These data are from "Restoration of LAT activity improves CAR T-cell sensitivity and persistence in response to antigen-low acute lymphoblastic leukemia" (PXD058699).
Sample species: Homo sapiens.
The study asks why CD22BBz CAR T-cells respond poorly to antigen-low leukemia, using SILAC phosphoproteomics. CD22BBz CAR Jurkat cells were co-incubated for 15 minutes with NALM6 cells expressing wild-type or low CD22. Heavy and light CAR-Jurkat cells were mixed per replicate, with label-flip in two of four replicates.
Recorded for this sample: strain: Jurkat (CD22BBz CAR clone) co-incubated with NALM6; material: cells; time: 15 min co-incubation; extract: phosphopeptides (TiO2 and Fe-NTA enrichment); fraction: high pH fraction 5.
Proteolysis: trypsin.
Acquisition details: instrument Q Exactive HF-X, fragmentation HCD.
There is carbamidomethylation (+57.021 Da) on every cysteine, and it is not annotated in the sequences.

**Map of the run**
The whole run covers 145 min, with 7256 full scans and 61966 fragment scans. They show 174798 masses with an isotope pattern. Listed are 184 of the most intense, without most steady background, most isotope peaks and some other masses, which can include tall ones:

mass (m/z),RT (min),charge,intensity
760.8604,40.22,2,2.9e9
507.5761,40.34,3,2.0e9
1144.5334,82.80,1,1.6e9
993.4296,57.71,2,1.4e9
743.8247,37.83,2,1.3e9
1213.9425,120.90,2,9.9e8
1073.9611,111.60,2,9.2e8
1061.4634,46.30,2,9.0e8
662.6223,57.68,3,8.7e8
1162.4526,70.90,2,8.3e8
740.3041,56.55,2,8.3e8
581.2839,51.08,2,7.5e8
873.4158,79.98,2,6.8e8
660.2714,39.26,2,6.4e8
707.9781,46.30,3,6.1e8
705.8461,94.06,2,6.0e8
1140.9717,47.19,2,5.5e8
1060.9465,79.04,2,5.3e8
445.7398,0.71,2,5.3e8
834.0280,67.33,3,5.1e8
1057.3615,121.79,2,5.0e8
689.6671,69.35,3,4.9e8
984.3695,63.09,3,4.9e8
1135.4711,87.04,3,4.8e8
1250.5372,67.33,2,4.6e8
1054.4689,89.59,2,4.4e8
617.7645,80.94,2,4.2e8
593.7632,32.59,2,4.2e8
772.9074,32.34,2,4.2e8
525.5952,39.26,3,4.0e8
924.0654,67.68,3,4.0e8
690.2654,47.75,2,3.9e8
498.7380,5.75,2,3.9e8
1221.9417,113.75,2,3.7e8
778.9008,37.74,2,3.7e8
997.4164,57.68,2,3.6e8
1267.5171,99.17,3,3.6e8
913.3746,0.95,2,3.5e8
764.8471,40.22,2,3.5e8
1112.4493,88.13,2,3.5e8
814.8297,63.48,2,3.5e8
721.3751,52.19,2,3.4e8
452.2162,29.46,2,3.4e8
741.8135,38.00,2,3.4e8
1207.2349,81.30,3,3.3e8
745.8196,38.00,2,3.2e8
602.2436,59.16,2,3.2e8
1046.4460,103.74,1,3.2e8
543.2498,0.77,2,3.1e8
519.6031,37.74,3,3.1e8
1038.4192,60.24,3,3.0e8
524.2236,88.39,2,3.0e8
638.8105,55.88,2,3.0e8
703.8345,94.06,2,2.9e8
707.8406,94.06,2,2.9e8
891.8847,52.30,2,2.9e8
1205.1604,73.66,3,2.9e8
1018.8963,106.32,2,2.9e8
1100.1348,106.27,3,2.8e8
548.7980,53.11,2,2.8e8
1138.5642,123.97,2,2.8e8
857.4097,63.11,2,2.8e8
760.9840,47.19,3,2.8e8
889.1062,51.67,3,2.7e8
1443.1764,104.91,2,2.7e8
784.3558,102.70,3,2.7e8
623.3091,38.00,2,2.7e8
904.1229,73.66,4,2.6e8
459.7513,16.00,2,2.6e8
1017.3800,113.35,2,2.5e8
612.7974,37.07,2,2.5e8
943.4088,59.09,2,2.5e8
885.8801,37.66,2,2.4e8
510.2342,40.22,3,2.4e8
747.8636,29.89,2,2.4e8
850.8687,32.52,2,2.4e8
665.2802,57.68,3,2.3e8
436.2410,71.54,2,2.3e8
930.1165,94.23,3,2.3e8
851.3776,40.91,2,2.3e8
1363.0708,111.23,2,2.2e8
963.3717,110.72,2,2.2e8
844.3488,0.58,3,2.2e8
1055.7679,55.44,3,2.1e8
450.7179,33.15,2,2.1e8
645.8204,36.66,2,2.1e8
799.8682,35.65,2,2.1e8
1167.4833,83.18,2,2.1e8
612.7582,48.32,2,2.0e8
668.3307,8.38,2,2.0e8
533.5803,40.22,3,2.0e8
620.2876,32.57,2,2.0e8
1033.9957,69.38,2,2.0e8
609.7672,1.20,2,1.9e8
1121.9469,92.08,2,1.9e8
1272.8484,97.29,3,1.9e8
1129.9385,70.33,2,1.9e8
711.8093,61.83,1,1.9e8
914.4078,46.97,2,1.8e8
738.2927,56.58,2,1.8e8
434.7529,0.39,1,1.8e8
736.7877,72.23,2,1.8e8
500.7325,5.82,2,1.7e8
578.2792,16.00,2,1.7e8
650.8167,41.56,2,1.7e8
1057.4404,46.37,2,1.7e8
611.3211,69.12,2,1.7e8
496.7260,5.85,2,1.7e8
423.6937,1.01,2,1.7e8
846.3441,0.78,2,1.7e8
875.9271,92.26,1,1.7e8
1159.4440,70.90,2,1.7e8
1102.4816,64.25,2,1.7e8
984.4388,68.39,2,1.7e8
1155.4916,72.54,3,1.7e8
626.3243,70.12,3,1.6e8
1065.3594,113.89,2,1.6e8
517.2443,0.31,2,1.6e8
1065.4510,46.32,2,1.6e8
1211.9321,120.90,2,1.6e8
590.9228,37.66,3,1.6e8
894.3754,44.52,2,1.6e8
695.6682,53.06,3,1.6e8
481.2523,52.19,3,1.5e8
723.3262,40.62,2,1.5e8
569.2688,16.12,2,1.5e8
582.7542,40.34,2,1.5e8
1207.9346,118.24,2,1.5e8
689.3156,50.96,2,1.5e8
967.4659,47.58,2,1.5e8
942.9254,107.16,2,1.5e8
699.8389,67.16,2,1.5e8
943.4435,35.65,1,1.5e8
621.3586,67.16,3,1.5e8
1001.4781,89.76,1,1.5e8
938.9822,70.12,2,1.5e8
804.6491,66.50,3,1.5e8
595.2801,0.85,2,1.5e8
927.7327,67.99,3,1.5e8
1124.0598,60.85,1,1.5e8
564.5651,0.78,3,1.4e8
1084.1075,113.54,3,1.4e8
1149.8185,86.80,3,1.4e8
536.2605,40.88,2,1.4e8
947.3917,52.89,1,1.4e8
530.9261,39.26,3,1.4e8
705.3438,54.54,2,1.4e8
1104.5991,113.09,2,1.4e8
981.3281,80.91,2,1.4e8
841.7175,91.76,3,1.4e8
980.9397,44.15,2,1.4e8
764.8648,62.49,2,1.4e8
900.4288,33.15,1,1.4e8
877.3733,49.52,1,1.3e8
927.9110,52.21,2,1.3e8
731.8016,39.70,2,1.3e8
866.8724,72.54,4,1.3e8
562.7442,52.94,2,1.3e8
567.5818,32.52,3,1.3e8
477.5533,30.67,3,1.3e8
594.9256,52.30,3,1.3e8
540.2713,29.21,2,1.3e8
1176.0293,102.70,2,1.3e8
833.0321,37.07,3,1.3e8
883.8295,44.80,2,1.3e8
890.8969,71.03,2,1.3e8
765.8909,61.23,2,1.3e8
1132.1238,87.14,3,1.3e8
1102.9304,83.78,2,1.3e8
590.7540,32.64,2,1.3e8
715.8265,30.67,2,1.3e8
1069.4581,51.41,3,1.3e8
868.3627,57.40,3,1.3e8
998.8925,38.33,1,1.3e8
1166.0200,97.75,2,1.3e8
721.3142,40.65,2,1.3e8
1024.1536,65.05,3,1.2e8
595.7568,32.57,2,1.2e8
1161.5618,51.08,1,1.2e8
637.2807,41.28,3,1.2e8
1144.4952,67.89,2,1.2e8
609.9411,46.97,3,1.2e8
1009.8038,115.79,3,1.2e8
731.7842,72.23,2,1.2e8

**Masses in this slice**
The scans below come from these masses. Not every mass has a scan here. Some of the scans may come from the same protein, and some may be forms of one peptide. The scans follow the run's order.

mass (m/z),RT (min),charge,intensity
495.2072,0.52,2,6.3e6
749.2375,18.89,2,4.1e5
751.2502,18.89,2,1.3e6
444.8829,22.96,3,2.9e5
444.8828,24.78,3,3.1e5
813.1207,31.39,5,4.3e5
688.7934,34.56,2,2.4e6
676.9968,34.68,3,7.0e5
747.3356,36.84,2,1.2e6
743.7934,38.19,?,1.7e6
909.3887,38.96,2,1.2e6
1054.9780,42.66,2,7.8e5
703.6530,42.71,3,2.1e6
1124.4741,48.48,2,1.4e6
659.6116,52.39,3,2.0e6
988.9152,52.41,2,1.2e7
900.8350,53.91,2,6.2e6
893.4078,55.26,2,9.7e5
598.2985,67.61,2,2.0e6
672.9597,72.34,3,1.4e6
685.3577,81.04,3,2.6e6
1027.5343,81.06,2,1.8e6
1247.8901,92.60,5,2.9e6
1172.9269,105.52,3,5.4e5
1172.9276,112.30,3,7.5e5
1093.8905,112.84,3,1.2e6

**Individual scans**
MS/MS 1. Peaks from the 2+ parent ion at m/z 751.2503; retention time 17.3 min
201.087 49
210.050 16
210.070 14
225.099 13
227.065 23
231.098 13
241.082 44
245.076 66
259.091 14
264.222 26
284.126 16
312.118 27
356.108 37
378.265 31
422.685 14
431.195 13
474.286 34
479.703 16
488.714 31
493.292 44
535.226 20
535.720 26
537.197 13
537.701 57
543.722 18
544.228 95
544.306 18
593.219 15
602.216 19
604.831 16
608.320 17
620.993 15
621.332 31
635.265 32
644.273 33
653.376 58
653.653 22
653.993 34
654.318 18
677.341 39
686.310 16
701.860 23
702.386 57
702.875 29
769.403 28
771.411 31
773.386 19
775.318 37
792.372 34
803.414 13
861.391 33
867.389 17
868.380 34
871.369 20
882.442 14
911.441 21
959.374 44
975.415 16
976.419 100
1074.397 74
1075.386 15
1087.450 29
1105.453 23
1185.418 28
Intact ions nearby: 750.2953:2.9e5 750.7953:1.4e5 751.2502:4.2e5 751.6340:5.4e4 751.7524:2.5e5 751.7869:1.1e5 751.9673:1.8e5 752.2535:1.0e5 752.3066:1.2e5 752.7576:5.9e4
Best candidate: EAEDS(+79.97)DS(+79.97)DDNIK(+4.03), near certain, 99%
Protein: Protein IWS1 homolog (IWS1, Q96ST2)
Explained peaks: 264.222 y2, 378.265 y3, 493.292 y4, 608.320 y5, 775.318 y6, 201.087 b2, 677.341 y6-H3PO4, 792.372 y7-H3PO4, 959.374 y8-H3PO4, 1074.397 y9-H3PO4, 537.701 y9-H3PO4²⁺, 602.216 y10-H3PO4²⁺, 312.118 b3-H2O

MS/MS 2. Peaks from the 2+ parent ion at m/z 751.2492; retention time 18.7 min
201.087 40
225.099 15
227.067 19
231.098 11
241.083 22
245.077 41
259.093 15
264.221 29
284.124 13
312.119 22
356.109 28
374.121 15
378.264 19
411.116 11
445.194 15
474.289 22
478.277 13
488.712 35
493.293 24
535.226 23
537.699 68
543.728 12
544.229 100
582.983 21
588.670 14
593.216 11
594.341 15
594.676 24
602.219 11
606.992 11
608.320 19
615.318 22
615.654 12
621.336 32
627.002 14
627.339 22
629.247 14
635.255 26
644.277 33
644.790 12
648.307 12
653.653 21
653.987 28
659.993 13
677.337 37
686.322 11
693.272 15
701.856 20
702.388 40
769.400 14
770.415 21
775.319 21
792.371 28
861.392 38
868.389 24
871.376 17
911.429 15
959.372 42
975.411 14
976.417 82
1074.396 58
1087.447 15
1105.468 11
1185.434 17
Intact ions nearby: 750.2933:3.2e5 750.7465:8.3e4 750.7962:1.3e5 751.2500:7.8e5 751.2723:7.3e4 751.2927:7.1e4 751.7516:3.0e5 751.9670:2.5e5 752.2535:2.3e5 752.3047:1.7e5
The same precursor as scan 1. The peaks in common include that scan's b2, y2, y3, y4, y5 and y6.
Best candidate: EAEDS(+79.97)DS(+79.97)DDNIK(+4.03), near certain, 99%
Protein: Protein IWS1 homolog (IWS1, Q96ST2)
Explained peaks: 264.221 y2, 378.264 y3, 493.293 y4, 608.320 y5, 775.319 y6, 201.087 b2, 677.337 y6-H3PO4, 792.371 y7-H3PO4, 959.372 y8-H3PO4, 1074.396 y9-H3PO4, 537.699 y9-H3PO4²⁺, 602.219 y10-H3PO4²⁺, 312.119 b3-H2O

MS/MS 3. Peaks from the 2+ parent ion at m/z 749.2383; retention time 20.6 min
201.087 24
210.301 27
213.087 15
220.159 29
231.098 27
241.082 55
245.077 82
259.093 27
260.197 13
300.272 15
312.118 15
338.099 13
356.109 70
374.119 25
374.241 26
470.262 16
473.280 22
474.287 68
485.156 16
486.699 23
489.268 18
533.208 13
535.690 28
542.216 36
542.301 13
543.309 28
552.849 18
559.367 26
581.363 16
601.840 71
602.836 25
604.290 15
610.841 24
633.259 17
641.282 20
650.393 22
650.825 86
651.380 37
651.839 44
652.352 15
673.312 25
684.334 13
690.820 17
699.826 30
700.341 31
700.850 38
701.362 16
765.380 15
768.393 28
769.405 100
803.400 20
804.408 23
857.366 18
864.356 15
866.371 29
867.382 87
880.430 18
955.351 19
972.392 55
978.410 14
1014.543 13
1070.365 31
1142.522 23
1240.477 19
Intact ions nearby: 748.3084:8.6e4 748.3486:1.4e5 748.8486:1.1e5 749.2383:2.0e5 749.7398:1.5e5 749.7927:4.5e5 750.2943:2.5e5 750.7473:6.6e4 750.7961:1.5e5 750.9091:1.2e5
Against scan 2, the neutral mass is about 4.02 Da lighter. Shared peaks include scan 2's b2. Shifted by that mass: that scan's y2 to 260.197, y3 to 374.241, y4 to 489.268, y5 to 604.290.
Best candidate: EAEDS(+79.97)DS(+79.97)DDNIK, very likely, 90%
Protein: Protein IWS1 homolog (IWS1, Q96ST2)
Explained peaks: 260.197 y2, 374.241 y3, 489.268 y4, 604.290 y5, 201.087 b2, 673.312 y6-H3PO4, 955.351 y8-H3PO4, 1070.365 y9-H3PO4, 535.690 y9-H3PO4²⁺, 312.118 b3-H2O

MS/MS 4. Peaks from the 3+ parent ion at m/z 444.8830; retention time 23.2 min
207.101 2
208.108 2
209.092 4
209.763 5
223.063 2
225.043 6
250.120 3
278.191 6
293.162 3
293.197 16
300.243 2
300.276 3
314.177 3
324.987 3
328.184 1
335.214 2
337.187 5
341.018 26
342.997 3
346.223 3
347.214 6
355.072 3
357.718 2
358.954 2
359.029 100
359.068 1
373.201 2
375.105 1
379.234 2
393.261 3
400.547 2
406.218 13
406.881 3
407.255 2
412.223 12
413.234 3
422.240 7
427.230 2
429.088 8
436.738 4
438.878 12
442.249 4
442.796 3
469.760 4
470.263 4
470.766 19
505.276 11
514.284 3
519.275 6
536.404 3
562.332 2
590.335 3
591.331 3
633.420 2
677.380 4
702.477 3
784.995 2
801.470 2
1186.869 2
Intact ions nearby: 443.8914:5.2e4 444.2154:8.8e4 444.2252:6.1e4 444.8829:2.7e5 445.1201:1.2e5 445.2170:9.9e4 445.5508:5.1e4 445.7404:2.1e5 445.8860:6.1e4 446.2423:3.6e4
Best candidate: QPS(+79.97)PEEIR(+6.02)ER(+6.02), near certain, 99%
Protein: Protein PRRC2C (PRRC2C, Q9Y520)
Explained peaks: 293.197 y4²⁺, 357.718 y5²⁺, 422.240 y6²⁺, 470.766 y7²⁺, 314.177 y7³⁺, 413.234 y6-H2O²⁺, 505.276 y8-H3PO4²⁺, 208.108 b2-H2O, 209.092 b2-NH3, 375.105 b3-H2O, 412.223 p-H3PO4³⁺, 438.878 p-H2O³⁺

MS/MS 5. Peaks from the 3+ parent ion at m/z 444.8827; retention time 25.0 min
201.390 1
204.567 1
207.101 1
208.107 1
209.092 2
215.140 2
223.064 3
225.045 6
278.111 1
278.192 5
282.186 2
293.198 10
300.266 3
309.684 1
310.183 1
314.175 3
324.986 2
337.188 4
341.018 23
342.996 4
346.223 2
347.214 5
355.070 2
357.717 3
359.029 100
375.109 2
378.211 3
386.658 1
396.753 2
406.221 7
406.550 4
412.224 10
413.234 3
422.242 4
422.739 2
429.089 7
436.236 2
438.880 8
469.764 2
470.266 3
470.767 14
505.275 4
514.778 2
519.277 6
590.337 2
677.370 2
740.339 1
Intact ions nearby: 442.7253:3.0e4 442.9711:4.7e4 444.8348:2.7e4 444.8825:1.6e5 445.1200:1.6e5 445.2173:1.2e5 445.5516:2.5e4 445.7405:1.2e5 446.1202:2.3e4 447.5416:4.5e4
The same precursor as scan 4, but 2 min later. Recurring here: scan 4's y4²⁺, y5²⁺, y6²⁺ and y7²⁺.
Best candidate: QPS(+79.97)PEEIR(+6.02)ER(+6.02), near certain, 99%
Protein: Protein PRRC2C (PRRC2C, Q9Y520)
Explained peaks: 310.183 y2, 293.198 y4²⁺, 357.717 y5²⁺, 422.242 y6²⁺, 470.767 y7²⁺, 413.234 y6-H2O²⁺, 505.275 y8-H3PO4²⁺, 208.107 b2-H2O, 209.092 b2-NH3, 375.109 b3-H2O, 412.224 p-H3PO4³⁺, 438.880 p-H2O³⁺

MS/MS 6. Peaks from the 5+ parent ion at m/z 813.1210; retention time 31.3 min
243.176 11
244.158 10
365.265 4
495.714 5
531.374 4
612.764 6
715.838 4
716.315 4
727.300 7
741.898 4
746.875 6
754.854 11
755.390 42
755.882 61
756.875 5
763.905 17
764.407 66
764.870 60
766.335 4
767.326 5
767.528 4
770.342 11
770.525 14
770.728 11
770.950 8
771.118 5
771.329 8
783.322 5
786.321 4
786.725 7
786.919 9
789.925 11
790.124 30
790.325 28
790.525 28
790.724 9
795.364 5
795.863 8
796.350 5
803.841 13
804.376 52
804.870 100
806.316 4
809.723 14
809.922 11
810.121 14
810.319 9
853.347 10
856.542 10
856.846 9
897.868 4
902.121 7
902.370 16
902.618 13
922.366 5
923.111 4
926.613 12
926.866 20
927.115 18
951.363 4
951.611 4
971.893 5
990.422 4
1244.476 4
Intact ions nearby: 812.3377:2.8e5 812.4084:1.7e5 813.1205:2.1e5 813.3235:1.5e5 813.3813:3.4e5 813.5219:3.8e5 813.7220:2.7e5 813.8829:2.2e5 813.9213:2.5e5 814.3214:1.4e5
Best candidate: QK(+4.03)PESDDDS(+79.97)DR(+6.02)ENK(+4.03)GEDT(+79.97)EMQNDSFHSDSHMDR(+6.02), long shot, 30% / QK(+4.03)PES(+79.97)DDDS(+79.97)DR(+6.02)ENK(+4.03)GEDTEMQNDSFHSDSHMDR(+6.02), long shot, 25%
The site of the modification is ambiguous.
Protein: Protein IWS1 homolog (IWS1, Q96ST2), if the peptide is right
Explained peaks (top candidate): 766.335 y6, 853.347 y7, 990.422 y8, 495.714 y8²⁺, 612.764 y10²⁺, 727.300 y12²⁺, 856.846 y14²⁺, 804.376 b7, 243.176 b2-H2O, 244.158 b2-NH3, 902.370 b8-NH3, 809.723 p-NH3⁵⁺, 809.922 p-NH3⁵⁺ 13C, 810.121 p-NH3⁵⁺ 13C2, 810.319 p-NH3⁵⁺ 13C3

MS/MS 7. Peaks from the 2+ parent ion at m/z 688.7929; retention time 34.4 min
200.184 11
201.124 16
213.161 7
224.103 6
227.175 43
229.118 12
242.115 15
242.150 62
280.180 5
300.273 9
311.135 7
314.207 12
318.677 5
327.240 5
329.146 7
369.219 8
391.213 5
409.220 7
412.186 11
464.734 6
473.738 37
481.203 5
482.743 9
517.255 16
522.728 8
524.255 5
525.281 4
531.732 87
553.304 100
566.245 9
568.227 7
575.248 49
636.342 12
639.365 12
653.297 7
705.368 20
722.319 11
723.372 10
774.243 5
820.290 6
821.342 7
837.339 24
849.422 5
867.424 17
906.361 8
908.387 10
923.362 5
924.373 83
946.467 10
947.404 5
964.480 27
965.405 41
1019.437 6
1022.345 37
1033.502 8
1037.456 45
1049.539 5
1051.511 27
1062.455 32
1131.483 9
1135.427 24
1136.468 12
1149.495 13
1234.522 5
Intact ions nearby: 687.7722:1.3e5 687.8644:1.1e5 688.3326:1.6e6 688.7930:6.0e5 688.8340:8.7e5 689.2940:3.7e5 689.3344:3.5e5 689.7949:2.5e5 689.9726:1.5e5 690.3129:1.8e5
Best candidate: AAVLSDS(+79.97)EDEEK(+4.03), near certain, 99%
Protein: Protein IWS1 homolog (IWS1, Q96ST2)
Explained peaks: 280.180 y2, 409.220 y3, 524.255 y4, 653.297 y5, 820.290 y6, 1022.345 y8, 1135.427 y9, 568.227 y9²⁺, 1234.522 y10, 242.150 b3, 391.213 y3-H2O, 722.319 y6-H3PO4, 837.339 y7-H3PO4, 924.373 y8-H3PO4, 1037.456 y9-H3PO4

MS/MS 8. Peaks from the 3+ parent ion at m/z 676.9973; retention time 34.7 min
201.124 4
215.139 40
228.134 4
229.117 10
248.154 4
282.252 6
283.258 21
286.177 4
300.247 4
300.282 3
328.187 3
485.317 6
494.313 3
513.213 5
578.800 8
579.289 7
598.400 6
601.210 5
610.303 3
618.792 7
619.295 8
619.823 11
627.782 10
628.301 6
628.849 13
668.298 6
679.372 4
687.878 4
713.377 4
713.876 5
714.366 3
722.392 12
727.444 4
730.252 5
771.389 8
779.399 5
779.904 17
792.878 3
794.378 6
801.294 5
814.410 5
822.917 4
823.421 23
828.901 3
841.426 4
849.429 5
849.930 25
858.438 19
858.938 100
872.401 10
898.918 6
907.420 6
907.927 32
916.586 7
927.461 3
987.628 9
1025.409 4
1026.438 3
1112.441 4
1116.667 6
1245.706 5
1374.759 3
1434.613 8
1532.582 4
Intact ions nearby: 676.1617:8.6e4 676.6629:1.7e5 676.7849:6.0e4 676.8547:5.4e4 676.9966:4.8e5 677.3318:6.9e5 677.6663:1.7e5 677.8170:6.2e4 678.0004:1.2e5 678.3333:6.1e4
Best candidate: TIASDS(+79.97)EEEAGK(+4.03)ELSDK(+4.03)K(+4.03), near certain, 99%
Protein: Protein IWS1 homolog (IWS1, Q96ST2)
Explained peaks: 283.258 y2, 485.317 y4, 598.400 y5, 727.444 y6, 916.586 y8, 987.628 y9, 494.313 y9²⁺, 1116.667 y10, 1245.706 y11, 1374.759 y12, 687.878 y12²⁺, 771.389 y13²⁺, 828.901 y14²⁺, 872.401 y15²⁺, 907.927 y16²⁺, 215.139 b2, 286.177 b3, 679.372 y12-NH3²⁺, 722.392 y13-H3PO4²⁺, 779.904 y14-H3PO4²⁺, 823.421 y15-H3PO4²⁺, 858.938 y16-H3PO4²⁺, 898.918 y16-H2O²⁺, 201.124 int(LS), 248.154 int(DK(+4.03))

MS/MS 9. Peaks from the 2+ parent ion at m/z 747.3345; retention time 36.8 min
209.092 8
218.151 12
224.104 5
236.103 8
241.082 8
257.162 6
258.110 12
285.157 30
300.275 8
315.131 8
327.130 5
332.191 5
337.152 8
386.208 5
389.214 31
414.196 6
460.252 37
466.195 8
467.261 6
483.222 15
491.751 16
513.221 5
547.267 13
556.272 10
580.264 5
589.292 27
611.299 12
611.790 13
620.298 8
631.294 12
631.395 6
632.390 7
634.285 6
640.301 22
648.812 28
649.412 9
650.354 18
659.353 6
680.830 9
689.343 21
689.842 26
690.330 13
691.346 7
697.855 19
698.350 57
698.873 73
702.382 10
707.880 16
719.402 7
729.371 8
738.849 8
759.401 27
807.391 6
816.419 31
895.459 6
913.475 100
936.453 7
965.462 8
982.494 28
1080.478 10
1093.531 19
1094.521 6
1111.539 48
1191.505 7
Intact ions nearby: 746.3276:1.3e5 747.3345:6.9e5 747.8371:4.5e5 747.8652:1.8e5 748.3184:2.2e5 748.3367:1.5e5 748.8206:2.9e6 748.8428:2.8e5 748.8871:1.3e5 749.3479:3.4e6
Best candidate: VGQES(+79.97)PGGLEAGNAK, near certain, 99%
Protein: Sister chromatid cohesion protein PDS5 homolog A (PDS5A, Q29RF7)
Explained peaks: 218.151 y2, 332.191 y3, 389.214 y4, 460.252 y5, 589.292 y6, 702.382 y7, 759.401 y8, 816.419 y9, 913.475 y10, 1080.478 y11, 285.157 b3, 414.196 b4, 895.459 y10-H2O, 982.494 y11-H3PO4, 491.751 y11-H3PO4²⁺, 1111.539 y12-H3PO4, 1191.505 y12-H2O, 556.272 y12-H3PO4²⁺, 620.298 y13-H3PO4²⁺, 648.812 y14-H3PO4²⁺, 483.222 b5-H3PO4, 580.264 b6-H3PO4, 807.391 b9-H3PO4, 936.453 b10-H3PO4, 257.162 a3, 698.350 p-H3PO4²⁺, 258.110 int(QE), 315.131 int(GQE)

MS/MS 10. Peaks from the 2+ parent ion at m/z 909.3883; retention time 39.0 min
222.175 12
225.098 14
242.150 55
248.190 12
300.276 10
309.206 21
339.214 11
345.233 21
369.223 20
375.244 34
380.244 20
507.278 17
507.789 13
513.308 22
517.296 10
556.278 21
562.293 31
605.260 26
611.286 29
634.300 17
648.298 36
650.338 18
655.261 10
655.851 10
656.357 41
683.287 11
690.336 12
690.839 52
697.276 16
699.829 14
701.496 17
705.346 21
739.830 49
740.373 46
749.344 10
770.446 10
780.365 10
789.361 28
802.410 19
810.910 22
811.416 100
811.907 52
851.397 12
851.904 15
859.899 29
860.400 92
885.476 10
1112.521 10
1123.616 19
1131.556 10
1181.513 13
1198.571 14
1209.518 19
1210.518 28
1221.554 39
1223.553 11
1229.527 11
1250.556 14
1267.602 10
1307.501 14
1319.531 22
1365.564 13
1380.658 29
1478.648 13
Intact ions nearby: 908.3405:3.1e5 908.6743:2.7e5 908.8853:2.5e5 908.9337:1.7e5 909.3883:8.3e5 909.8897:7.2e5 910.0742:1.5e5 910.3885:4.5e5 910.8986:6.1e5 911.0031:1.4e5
Best candidate: AAVLS(+79.97)DS(+79.97)EDEEK(+4.03)ASAK(+4.03), near certain, 99%
Protein: Protein IWS1 homolog (IWS1, Q96ST2)
Explained peaks: 222.175 y2, 309.206 y3, 380.244 y4, 770.446 y7, 885.476 y8, 1181.513 y10, 242.150 b3, 1198.571 y11-H3PO4, 1365.564 y12-H3PO4, 683.287 y12-H3PO4²⁺, 1478.648 y13-H3PO4, 739.830 y13-H3PO4²⁺, 789.361 y14-H3PO4²⁺, 860.400 p-H3PO4²⁺

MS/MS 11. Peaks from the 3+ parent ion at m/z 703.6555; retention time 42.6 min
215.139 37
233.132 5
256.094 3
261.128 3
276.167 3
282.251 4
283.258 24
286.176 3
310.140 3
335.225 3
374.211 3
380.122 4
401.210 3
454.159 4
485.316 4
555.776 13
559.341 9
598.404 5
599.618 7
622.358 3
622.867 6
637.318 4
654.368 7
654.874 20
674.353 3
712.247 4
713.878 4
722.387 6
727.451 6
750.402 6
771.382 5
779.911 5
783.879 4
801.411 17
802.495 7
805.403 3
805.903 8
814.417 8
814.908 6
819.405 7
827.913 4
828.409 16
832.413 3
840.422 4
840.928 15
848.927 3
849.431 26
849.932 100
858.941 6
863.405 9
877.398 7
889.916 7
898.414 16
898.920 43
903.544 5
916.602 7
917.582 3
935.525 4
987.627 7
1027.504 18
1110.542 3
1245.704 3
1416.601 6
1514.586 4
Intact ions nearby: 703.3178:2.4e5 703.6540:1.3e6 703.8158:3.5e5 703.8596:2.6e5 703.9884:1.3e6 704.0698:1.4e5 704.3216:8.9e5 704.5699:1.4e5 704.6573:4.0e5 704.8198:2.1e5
Compared with scan 8, the neutral mass is about 79.97 Da heavier. Recurring here: that scan's y2, y4, y5, y6, y8, y9, y11 and y13²⁺.
Best candidate: TIAS(+79.97)DS(+79.97)EEEAGK(+4.03)ELSDK(+4.03)K(+4.03), near certain, 99%
Protein: Protein IWS1 homolog (IWS1, Q96ST2)
Explained peaks: 283.258 y2, 485.316 y4, 598.404 y5, 727.451 y6, 916.602 y8, 987.627 y9, 1245.704 y11, 771.382 y13²⁺, 215.139 b2, 286.176 b3, 722.387 y13-H3PO4²⁺, 779.911 y14-H3PO4²⁺, 863.405 y15-H3PO4²⁺, 898.920 y16-H3PO4²⁺

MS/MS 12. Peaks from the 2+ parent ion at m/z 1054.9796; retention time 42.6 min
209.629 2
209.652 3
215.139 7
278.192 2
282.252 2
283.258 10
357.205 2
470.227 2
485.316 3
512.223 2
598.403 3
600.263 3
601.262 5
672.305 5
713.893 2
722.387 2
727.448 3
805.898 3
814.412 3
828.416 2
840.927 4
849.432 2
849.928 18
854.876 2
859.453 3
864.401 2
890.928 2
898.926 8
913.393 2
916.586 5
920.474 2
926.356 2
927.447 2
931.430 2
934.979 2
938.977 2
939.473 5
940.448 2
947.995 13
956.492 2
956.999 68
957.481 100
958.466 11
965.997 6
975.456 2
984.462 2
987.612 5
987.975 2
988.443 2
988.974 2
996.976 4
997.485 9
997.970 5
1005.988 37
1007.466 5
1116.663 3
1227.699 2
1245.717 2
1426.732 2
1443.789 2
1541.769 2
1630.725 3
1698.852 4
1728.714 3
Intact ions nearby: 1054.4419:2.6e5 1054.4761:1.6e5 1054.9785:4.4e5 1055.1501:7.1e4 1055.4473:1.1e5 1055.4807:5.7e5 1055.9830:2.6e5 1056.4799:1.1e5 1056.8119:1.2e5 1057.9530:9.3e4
The same neutral mass as scan 11, at another charge and at about the same time. The peaks in common include that scan's b2, y2, y4, y5, y6, y8, y9 and y11.
Best candidate: TIAS(+79.97)DS(+79.97)EEEAGK(+4.03)ELSDK(+4.03)K(+4.03), near certain, 98%
Protein: Protein IWS1 homolog (IWS1, Q96ST2)
Explained peaks: 283.258 y2, 485.316 y4, 598.403 y5, 727.448 y6, 916.586 y8, 987.612 y9, 1116.663 y10, 1245.717 y11, 1541.769 y13, 215.139 b2, 1227.699 y11-H2O, 1443.789 y13-H3PO4, 722.387 y13-H3PO4²⁺, 898.926 y16-H3PO4²⁺, 470.227 b5-H3PO4, 1728.714 b16-H3PO4, 1005.988 p-H3PO4²⁺

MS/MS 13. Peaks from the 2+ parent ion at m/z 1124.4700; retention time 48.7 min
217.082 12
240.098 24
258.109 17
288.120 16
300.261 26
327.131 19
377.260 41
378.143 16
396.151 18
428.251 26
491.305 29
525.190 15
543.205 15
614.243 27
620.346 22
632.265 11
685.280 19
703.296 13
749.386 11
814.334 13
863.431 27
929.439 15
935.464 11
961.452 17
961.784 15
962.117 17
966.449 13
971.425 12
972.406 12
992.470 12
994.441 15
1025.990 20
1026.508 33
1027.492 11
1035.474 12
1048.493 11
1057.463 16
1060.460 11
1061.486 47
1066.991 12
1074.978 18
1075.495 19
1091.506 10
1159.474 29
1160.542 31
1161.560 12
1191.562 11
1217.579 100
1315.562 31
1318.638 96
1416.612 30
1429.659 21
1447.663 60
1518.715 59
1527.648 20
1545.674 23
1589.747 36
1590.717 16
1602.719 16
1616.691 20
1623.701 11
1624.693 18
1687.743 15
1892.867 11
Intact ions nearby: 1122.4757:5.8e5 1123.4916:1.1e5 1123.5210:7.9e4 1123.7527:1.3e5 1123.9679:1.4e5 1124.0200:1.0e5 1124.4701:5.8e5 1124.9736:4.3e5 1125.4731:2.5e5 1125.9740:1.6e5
Best candidate: EQSSEAAETGVS(+79.97)ENEENPVR(+6.02), near certain, 99%
Protein: Sister chromatid cohesion protein PDS5 homolog A (PDS5A, Q29RF7)
Explained peaks: 377.260 y3, 491.305 y4, 620.346 y5, 749.386 y6, 863.431 y7, 992.470 y8, 1159.474 y9, 1315.562 y11, 1416.612 y12, 1616.691 y14, 1687.743 y15, 258.109 b2, 703.296 b7, 1061.486 y9-H3PO4, 1217.579 y11-H3PO4, 1318.638 y12-H3PO4, 1447.663 y13-H3PO4, 1527.648 y13-H2O, 1518.715 y14-H3PO4, 1589.747 y15-H3PO4, 1892.867 y18-H3PO4, 240.098 b2-H2O, 327.131 b3-H2O, 543.205 b5-H2O, 614.243 b6-H2O, 685.280 b7-H2O, 1075.495 p-H3PO4²⁺, 217.082 int(SE), 288.120 int(SEA)

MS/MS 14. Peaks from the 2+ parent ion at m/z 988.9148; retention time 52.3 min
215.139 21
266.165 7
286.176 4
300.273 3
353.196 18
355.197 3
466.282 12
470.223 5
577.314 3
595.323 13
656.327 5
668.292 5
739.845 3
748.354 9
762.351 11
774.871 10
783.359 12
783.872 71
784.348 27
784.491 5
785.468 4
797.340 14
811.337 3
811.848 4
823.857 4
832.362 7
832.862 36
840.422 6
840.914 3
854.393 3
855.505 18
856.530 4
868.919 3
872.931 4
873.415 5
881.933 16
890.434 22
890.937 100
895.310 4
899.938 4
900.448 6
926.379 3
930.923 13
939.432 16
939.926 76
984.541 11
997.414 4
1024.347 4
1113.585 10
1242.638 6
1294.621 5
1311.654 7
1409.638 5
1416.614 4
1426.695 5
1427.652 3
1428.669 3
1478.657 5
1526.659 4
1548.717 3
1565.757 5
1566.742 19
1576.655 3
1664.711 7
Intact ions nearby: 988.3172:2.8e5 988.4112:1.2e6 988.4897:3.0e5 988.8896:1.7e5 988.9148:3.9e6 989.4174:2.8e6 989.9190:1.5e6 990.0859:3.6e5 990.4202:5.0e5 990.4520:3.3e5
Against scan 12, the neutral mass is about 132.13 Da lighter. The peaks in common include scan 12's b2. Shifted by that mass: that scan's y4 to 353.196 (y3 here), y5 to 466.282 (y4 here), y6 to 595.323 (y5 here), y10 to 984.541 (y9 here), y11 to 1113.585 (y10 here).
Best candidate: TIAS(+79.97)DS(+79.97)EEEAGK(+4.03)ELSDK(+4.03), near certain, 99%
Protein: Protein IWS1 homolog (IWS1, Q96ST2)
Explained peaks: 266.165 y2, 353.196 y3, 466.282 y4, 595.323 y5, 855.505 y8, 984.541 y9, 1113.585 y10, 1242.638 y11, 1409.638 y12, 215.139 b2, 286.176 b3, 577.314 y5-H2O, 1311.654 y12-H3PO4, 656.327 y12-H3PO4²⁺, 1426.695 y13-H3PO4, 797.340 y14-H3PO4²⁺, 1664.711 y15-H3PO4, 832.862 y15-H3PO4²⁺, 355.197 b4-H3PO4, 470.223 b5-H3PO4, 895.310 b8-H3PO4, 1024.347 b9-H3PO4, 1526.659 b14-H3PO4, 939.926 p-H3PO4²⁺

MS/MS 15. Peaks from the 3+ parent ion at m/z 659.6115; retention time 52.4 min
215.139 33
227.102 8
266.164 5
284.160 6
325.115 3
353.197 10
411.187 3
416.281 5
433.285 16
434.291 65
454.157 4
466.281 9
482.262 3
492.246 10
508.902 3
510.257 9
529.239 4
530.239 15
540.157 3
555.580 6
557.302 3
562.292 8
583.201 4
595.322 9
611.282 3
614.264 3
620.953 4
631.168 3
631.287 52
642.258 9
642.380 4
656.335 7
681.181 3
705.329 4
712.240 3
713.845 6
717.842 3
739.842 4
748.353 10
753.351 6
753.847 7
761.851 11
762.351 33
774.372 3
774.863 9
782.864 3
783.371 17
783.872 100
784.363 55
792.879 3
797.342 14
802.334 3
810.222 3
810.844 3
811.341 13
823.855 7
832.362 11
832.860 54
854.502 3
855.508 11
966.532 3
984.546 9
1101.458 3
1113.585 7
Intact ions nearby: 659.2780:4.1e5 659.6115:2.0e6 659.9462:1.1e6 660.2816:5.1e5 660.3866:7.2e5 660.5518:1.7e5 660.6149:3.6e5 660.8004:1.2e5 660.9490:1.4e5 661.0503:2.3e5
Same neutral mass as scan 14, in a different charge state and at about the same time. Shared peaks include scan 14's b2, y2, y3, y4, y5, y8, y9 and y10.
Best candidate: TIAS(+79.97)DS(+79.97)EEEAGK(+4.03)ELSDK(+4.03), near certain, 99%
Protein: Protein IWS1 homolog (IWS1, Q96ST2)
Explained peaks: 266.164 y2, 353.197 y3, 466.281 y4, 595.322 y5, 855.508 y8, 984.546 y9, 1113.585 y10, 557.302 y10²⁺, 705.329 y12²⁺, 215.139 b2, 966.532 y9-H2O, 656.335 y12-H3PO4²⁺, 713.845 y13-H3PO4²⁺, 797.342 y14-H3PO4²⁺, 832.860 y15-H3PO4²⁺

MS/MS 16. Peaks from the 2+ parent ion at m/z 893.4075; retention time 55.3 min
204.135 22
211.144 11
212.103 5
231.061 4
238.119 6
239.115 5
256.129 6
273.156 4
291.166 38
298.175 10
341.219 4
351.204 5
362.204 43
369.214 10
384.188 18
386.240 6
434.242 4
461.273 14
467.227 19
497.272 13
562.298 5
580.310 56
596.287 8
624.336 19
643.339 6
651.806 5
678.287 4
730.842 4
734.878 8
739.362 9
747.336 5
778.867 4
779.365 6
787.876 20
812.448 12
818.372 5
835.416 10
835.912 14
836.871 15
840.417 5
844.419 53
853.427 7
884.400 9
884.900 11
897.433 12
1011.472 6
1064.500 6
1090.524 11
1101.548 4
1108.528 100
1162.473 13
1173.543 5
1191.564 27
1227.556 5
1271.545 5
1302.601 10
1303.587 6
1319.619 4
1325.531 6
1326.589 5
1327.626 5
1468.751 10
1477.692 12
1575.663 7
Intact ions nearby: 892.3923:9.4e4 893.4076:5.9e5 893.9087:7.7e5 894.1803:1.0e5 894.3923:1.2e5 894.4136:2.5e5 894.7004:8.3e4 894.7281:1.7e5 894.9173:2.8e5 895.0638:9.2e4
Best candidate: LPSAQT(+79.97)PNGTDYVASGK, near certain, 99%
Protein: Protein PRRC2C (PRRC2C, Q9Y520)
Explained peaks: 204.135 y2, 291.166 y3, 362.204 y4, 461.273 y5, 624.336 y6, 739.362 y7, 840.417 y8, 897.433 y9, 1011.472 y10, 1108.528 y11, 1575.663 y15, 836.871 y16²⁺, 211.144 b2, 298.175 b3, 369.214 b4, 497.272 b5, 678.287 b6, 1162.473 b11, 1325.531 b12, 273.156 y3-H2O, 1090.524 y11-H2O, 1191.564 y12-H3PO4, 596.287 y12-H3PO4²⁺, 1319.619 y13-H3PO4, 1477.692 y15-H3PO4, 787.876 y16-H3PO4²⁺, 351.204 b4-H2O, 580.310 b6-H3PO4, 1064.500 b11-H3PO4, 1227.556 b12-H3PO4, 341.219 a4, 844.419 p-H3PO4²⁺, 884.400 p-H2O²⁺, 884.900 p-NH3²⁺, 212.103 int(PN), 238.119 int(PSA-H2O), 256.129 int(PSA), 384.188 int(PSAQ)

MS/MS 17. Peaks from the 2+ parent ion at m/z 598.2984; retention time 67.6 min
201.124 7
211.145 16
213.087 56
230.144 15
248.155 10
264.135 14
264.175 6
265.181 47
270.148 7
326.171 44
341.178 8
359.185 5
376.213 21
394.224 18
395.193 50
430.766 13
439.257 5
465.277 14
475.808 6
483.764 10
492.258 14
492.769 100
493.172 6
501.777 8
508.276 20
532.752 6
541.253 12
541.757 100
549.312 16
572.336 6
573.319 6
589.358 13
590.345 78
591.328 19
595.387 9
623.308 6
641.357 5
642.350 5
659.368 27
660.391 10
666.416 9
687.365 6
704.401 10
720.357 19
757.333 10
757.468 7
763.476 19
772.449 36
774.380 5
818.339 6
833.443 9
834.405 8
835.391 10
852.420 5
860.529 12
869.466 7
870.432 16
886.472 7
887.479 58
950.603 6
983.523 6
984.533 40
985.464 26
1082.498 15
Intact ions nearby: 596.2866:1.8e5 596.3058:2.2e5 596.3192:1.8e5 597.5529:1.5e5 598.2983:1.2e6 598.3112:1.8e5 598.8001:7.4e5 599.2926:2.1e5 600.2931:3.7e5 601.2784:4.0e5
Best candidate: LPDLS(+79.97)PVENK(+4.03), near certain, 99%
Protein: Protein PRRC2C (PRRC2C, Q9Y520)
Explained peaks: 265.181 y2, 394.224 y3, 590.345 y5, 870.432 y7, 985.464 y8, 1082.498 y9, 541.757 y9²⁺, 211.145 b2, 326.171 b3, 439.257 b4, 248.155 y2-NH3, 376.213 y3-H2O, 572.336 y5-H2O, 573.319 y5-NH3, 659.368 y6-H3PO4, 772.449 y7-H3PO4, 852.420 y7-H2O, 887.479 y8-H3PO4, 984.533 y9-H3PO4, 492.769 y9-H3PO4²⁺, 532.752 y9-H2O²⁺, 508.276 b5-H3PO4, 704.401 b7-H3PO4, 833.443 b8-H3PO4, 549.312 p-H3PO4²⁺, 213.087 int(PD), 493.172 int(PDLS(+79.97))

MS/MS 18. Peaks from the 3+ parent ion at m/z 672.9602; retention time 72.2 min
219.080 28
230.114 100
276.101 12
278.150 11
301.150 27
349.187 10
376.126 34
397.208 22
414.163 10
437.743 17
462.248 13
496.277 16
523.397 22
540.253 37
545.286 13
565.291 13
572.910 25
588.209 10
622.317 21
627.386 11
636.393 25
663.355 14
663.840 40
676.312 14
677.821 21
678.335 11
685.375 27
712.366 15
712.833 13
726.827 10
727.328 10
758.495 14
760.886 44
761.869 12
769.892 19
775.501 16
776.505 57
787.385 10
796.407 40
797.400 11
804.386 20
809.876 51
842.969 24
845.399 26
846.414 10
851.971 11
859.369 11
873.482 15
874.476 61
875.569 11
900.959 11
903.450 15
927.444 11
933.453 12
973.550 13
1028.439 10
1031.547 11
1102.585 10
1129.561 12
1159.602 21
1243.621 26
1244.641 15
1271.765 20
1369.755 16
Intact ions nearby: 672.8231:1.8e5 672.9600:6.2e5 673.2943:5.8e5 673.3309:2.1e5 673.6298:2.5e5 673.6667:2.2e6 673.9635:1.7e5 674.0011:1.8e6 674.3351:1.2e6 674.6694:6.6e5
Best candidate: TQAPPT(+79.97)PDKVQMT(+79.97)WTR, near certain, 98%
Protein: Solute carrier family 12 member 7 (SLC12A7, Q9Y666)
Explained peaks: 462.248 y3, 572.910 y13³⁺, 230.114 b2, 301.150 b3, 545.286 y4-H3PO4, 676.312 y5-H3PO4, 804.386 y6-H3PO4, 903.450 y7-H3PO4, 1031.547 y8-H3PO4, 1243.621 y10-H3PO4, 622.317 y10-H3PO4²⁺, 712.833 y11-H3PO4²⁺, 809.876 y13-H3PO4²⁺, 845.399 y14-H3PO4²⁺, 376.126 int(PPT(+79.97)), 588.209 int(PPT(+79.97)PD)

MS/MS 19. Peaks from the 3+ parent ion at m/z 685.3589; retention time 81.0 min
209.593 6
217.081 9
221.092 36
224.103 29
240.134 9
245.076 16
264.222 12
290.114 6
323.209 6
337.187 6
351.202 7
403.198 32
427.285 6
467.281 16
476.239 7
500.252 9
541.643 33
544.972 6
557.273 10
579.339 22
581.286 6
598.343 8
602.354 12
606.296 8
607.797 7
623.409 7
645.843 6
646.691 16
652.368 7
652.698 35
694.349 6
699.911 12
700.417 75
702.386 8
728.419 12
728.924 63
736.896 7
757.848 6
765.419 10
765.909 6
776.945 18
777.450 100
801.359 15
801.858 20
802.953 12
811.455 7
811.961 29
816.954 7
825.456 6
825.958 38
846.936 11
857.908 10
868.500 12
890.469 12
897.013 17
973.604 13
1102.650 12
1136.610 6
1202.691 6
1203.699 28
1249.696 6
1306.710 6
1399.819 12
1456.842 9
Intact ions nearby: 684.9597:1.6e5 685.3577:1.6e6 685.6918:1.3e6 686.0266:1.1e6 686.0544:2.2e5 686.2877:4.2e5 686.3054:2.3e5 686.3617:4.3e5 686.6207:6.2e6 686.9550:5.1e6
Best candidate: YGLS(+79.97)PGPVTESTR(+6.02)PVYLK(+4.03), near certain, 99%
Protein: Inner nuclear membrane protein Man1 (LEMD3, Q9Y2U8)
Explained peaks: 264.222 y2, 427.285 y3, 623.409 y5, 973.604 y8, 1102.650 y9, 1203.699 y10, 602.354 y10²⁺, 1399.819 y12, 700.417 y12²⁺, 1456.842 y13, 728.924 y13²⁺, 777.450 y14²⁺, 221.092 b2, 811.961 y15-H3PO4²⁺, 868.500 y16-H3PO4²⁺, 897.013 y17-H3PO4²⁺, 403.198 b4-H3PO4, 500.252 b5-H3PO4, 557.273 b6-H3PO4, 846.936 b16-H3PO4²⁺, 652.698 p-H3PO4³⁺, 217.081 int(ES), 351.202 int(PGPV)

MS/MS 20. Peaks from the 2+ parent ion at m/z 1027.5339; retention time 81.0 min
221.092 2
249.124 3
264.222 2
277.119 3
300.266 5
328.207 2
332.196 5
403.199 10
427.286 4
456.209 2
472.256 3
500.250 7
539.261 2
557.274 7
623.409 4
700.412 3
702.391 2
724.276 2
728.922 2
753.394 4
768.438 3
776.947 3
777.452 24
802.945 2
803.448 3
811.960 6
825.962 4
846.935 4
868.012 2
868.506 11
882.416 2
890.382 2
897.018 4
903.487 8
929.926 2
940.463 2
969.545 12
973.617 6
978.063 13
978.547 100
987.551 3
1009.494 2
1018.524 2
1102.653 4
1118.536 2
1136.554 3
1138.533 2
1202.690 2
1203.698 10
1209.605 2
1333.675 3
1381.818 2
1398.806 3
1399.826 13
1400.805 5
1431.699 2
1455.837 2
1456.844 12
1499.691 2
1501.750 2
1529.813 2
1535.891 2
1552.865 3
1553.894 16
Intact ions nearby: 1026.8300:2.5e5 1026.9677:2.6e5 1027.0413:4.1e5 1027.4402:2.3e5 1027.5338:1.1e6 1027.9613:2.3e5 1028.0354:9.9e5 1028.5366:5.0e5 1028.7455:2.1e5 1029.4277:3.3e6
Same neutral mass as scan 19, at another charge and at about the same time. Shared peaks include scan 19's y8, y9, y10, y12, y12²⁺, y13, y13²⁺ and y14²⁺.
Best candidate: YGLS(+79.97)PGPVTESTR(+6.02)PVYLK(+4.03), near certain, 99%
Protein: Inner nuclear membrane protein Man1 (LEMD3, Q9Y2U8)
Explained peaks: 264.222 y2, 427.286 y3, 623.409 y5, 973.617 y8, 1102.653 y9, 1203.698 y10, 1399.826 y12, 700.412 y12²⁺, 1456.844 y13, 728.922 y13²⁺, 1553.894 y14, 777.452 y14²⁺, 221.092 b2, 1381.818 y12-H2O, 1535.891 y14-H2O, 768.438 y14-H2O²⁺, 811.960 y15-H3PO4²⁺, 868.506 y16-H3PO4²⁺, 897.018 y17-H3PO4²⁺, 403.199 b4-H3PO4, 500.250 b5-H3PO4, 557.274 b6-H3PO4, 753.394 b8-H3PO4, 1333.675 b13-H3PO4, 1529.813 b15-H3PO4, 846.935 b16-H3PO4²⁺, 903.487 b17-H3PO4²⁺, 978.547 p-H3PO4²⁺, 1018.524 p-H2O²⁺

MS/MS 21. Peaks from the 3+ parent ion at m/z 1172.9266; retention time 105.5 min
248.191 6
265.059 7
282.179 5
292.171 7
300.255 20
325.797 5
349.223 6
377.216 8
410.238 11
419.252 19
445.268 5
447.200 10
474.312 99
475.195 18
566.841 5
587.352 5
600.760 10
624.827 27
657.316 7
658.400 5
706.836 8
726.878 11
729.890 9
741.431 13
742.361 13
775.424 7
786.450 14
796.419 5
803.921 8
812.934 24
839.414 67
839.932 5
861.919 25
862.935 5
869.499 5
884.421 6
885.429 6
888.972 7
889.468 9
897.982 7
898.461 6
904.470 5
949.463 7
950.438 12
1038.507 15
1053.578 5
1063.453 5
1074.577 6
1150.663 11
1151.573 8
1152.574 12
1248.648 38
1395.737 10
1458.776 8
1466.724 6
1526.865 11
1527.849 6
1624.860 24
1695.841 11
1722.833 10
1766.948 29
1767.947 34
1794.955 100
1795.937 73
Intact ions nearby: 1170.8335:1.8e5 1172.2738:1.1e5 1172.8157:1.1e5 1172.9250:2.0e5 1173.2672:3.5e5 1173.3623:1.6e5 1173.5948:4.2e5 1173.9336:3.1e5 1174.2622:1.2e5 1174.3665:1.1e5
Best candidate: GSVPSPSPR(+6.02)PQALDATQVPS(+79.97)PLPLAQPST(+79.97)PPVR(+6.02), likely, 65% / GSVPSPSPR(+6.02)PQALDATQVPS(+79.97)PLPLAQPS(+79.97)TPPVR(+6.02), long shot, 25%
The site of the modification is ambiguous.
Protein: Mediator of RNA polymerase II transcription subunit 26 (MED26, O95402)
Explained peaks (top candidate): 474.312 y4, 742.361 y6, 839.414 y7, 1038.507 y9, 1248.648 y11, 624.827 y11²⁺, 1458.776 y13, 729.890 y13²⁺, 1722.833 y15, 861.919 y15²⁺, 1395.737 b14, 1794.955 b18, 897.982 b18²⁺, 741.431 y7-H3PO4, 869.499 y8-H3PO4, 949.463 y8-H2O, 950.438 y8-NH3, 1150.663 y11-H3PO4, 1624.860 y15-H3PO4, 812.934 y15-H3PO4²⁺, 839.932 b17-NH3²⁺, 888.972 b18-H2O²⁺, 889.468 b18-NH3²⁺, 1766.948 a18, 265.059 int(PS(+79.97)), 282.179 int(PLA), 410.238 int(PQAL), 475.195 int(PS(+79.97)PL), 1767.947 a18 13C

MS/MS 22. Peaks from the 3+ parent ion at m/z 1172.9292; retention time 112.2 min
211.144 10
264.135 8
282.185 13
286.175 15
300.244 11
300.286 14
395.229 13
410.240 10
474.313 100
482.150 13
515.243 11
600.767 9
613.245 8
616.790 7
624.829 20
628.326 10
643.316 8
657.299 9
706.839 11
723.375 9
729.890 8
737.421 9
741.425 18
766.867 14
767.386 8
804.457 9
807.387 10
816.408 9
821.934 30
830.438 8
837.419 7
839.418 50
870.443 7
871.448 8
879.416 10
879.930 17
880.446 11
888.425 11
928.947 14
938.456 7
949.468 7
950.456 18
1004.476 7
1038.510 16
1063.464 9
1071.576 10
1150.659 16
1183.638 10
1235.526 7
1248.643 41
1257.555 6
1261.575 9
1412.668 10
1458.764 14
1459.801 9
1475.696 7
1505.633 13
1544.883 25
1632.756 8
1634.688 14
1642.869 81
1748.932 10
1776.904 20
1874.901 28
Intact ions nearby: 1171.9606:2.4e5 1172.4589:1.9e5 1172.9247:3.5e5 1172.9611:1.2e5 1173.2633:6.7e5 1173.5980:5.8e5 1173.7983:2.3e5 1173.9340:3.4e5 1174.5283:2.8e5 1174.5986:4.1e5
Best candidate: GSVPS(+79.97)PSPR(+6.02)PQALDATQVPSPLPLAQPST(+79.97)PPVR(+6.02), toss-up, 40% / GSVPS(+79.97)PSPR(+6.02)PQALDATQVPSPLPLAQPS(+79.97)TPPVR(+6.02), long shot, 15% / GSVPSPS(+79.97)PR(+6.02)PQALDATQVPSPLPLAQPST(+79.97)PPVR(+6.02), long shot, 15% / GS(+79.97)VPSPSPR(+6.02)PQALDATQVPSPLPLAQPST(+79.97)PPVR(+6.02), long shot, 5%
The site of the modification is ambiguous.
Protein: Mediator of RNA polymerase II transcription subunit 26 (MED26, O95402), if the peptide is right
Explained peaks (top candidate): 474.313 y4, 839.418 y7, 1038.510 y9, 1248.643 y11, 624.829 y11²⁺, 1458.764 y13, 729.890 y13²⁺, 1642.869 y15, 821.934 y15²⁺, 1475.696 b14, 888.425 b17²⁺, 1874.901 b18, 741.425 y7-H3PO4, 949.468 y8-H2O, 950.456 y8-NH3, 1150.659 y11-H3PO4, 1544.883 y15-H3PO4, 879.416 b17-H2O²⁺, 1776.904 b18-H3PO4, 928.947 b18-H2O²⁺, 211.144 int(PL), 395.229 int(PSPL), 410.240 int(PQAL)

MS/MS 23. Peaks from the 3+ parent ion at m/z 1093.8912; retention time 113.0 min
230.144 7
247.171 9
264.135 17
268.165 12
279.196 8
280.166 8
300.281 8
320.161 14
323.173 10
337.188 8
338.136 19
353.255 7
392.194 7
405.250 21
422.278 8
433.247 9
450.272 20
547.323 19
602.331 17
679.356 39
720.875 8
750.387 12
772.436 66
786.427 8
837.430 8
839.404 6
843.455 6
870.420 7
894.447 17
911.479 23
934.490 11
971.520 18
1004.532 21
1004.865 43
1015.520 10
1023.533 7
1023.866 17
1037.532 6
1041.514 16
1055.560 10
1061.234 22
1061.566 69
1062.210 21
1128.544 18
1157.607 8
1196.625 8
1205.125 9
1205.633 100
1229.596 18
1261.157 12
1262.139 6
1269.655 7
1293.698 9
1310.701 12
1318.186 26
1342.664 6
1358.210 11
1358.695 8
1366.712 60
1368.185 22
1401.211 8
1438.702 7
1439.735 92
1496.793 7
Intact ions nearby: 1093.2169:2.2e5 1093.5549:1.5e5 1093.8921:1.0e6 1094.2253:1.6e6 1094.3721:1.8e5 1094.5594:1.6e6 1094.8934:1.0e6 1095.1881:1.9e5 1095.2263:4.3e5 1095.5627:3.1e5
Best candidate: LGPIS(+79.97)PPQPPSVSAWNK(+4.03)PLTSFGSAPSSEGAK(+4.03), near certain, 99%
Protein: Protein PRRC2C (PRRC2C, Q9Y520)
Explained peaks: 279.196 y3, 679.356 y7, 750.387 y8, 837.430 y9, 894.447 y10, 1041.514 y11, 1128.544 y12, 1229.596 y13, 1342.664 y14, 1439.735 y15, 786.427 y16²⁺, 843.455 y17²⁺, 1015.520 y20²⁺, 1205.633 y24²⁺, 1269.655 y25²⁺, 1318.186 y26²⁺, 1366.712 y27²⁺, 268.165 b3, 870.420 b8, 1196.625 y24-H2O²⁺, 1261.157 y25-NH3²⁺, 1358.210 y27-NH3²⁺, 1401.211 y28-H3PO4²⁺, 450.272 b5-H3PO4, 547.323 b6-H3PO4, 772.436 b8-H3PO4, 1310.701 b14-H3PO4, 1496.793 b15-H3PO4, 1061.234 p-H3PO4³⁺, 247.171 int(NK(+4.03)), 323.173 int(PPQ), 433.247 int(WNK(+4.03)), 1061.566 p-H3PO4³⁺ 13C

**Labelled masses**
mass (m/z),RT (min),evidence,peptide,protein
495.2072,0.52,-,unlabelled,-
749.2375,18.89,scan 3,EAEDS(+79.97)DS(+79.97)DDNIK,IWS1
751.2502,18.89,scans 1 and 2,EAEDS(+79.97)DS(+79.97)DDNIK(+4.03),IWS1
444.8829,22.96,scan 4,QPS(+79.97)PEEIR(+6.02)ER(+6.02),PRRC2C
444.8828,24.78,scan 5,QPS(+79.97)PEEIR(+6.02)ER(+6.02),PRRC2C
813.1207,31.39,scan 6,QK(+4.03)PESDDDS(+79.97)DR(+6.02)ENK(+4.03)GEDT(+79.97)EMQNDSFHSDSHMDR(+6.02) (only a guess),"IWS1, if the peptide is right"
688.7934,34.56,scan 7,AAVLSDS(+79.97)EDEEK(+4.03),IWS1
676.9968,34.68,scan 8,TIASDS(+79.97)EEEAGK(+4.03)ELSDK(+4.03)K(+4.03),IWS1
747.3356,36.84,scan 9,VGQES(+79.97)PGGLEAGNAK,PDS5A
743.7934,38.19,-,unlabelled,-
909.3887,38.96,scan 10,AAVLS(+79.97)DS(+79.97)EDEEK(+4.03)ASAK(+4.03),IWS1
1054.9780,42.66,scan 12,TIAS(+79.97)DS(+79.97)EEEAGK(+4.03)ELSDK(+4.03)K(+4.03),IWS1
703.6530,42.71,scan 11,TIAS(+79.97)DS(+79.97)EEEAGK(+4.03)ELSDK(+4.03)K(+4.03),IWS1
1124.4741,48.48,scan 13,EQSSEAAETGVS(+79.97)ENEENPVR(+6.02),PDS5A
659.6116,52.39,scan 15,TIAS(+79.97)DS(+79.97)EEEAGK(+4.03)ELSDK(+4.03),IWS1
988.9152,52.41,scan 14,TIAS(+79.97)DS(+79.97)EEEAGK(+4.03)ELSDK(+4.03),IWS1
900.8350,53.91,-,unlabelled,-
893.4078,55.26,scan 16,LPSAQT(+79.97)PNGTDYVASGK,PRRC2C
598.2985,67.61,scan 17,LPDLS(+79.97)PVENK(+4.03),PRRC2C
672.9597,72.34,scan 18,TQAPPT(+79.97)PDKVQMT(+79.97)WTR,SLC12A7
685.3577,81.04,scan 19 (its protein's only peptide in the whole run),YGLS(+79.97)PGPVTESTR(+6.02)PVYLK(+4.03),LEMD3 (rests on one peptide)
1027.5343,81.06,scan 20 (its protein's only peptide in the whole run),YGLS(+79.97)PGPVTESTR(+6.02)PVYLK(+4.03),LEMD3 (rests on one peptide)
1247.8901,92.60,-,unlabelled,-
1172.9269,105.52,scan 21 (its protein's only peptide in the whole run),GSVPSPSPR(+6.02)PQALDATQVPS(+79.97)PLPLAQPST(+79.97)PPVR(+6.02) (site uncertain),MED26 (rests on one peptide)
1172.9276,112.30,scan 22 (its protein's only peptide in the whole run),GSVPS(+79.97)PSPR(+6.02)PQALDATQVPSPLPLAQPST(+79.97)PPVR(+6.02) (only a guess),"MED26, if the peptide is right (rests on one peptide)"
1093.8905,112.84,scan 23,LGPIS(+79.97)PPQPPSVSAWNK(+4.03)PLTSFGSAPSSEGAK(+4.03),PRRC2C

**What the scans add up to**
- Scans 1, 2, 3, 7, 8, 10, 11, 12, 14 and 15: 5 peptides of Protein IWS1 homolog (IWS1, Q96ST2). These scans cover residues 394-409, 435-452 and 507-518 of its 819 residues. Scan 6 may belong here too.
- Scans 4, 5, 16, 17 and 23: 4 peptides of Protein PRRC2C (PRRC2C, Q9Y520). These scans cover residues 498-507, 1960-1976, 2009-2040 and 2101-2110 of its 2896 residues.
- Scans 9 and 13: 2 peptides of Sister chromatid cohesion protein PDS5 homolog A (PDS5A, Q29RF7). These scans cover residues 1184-1203 and 1301-1315 of its 1337 residues.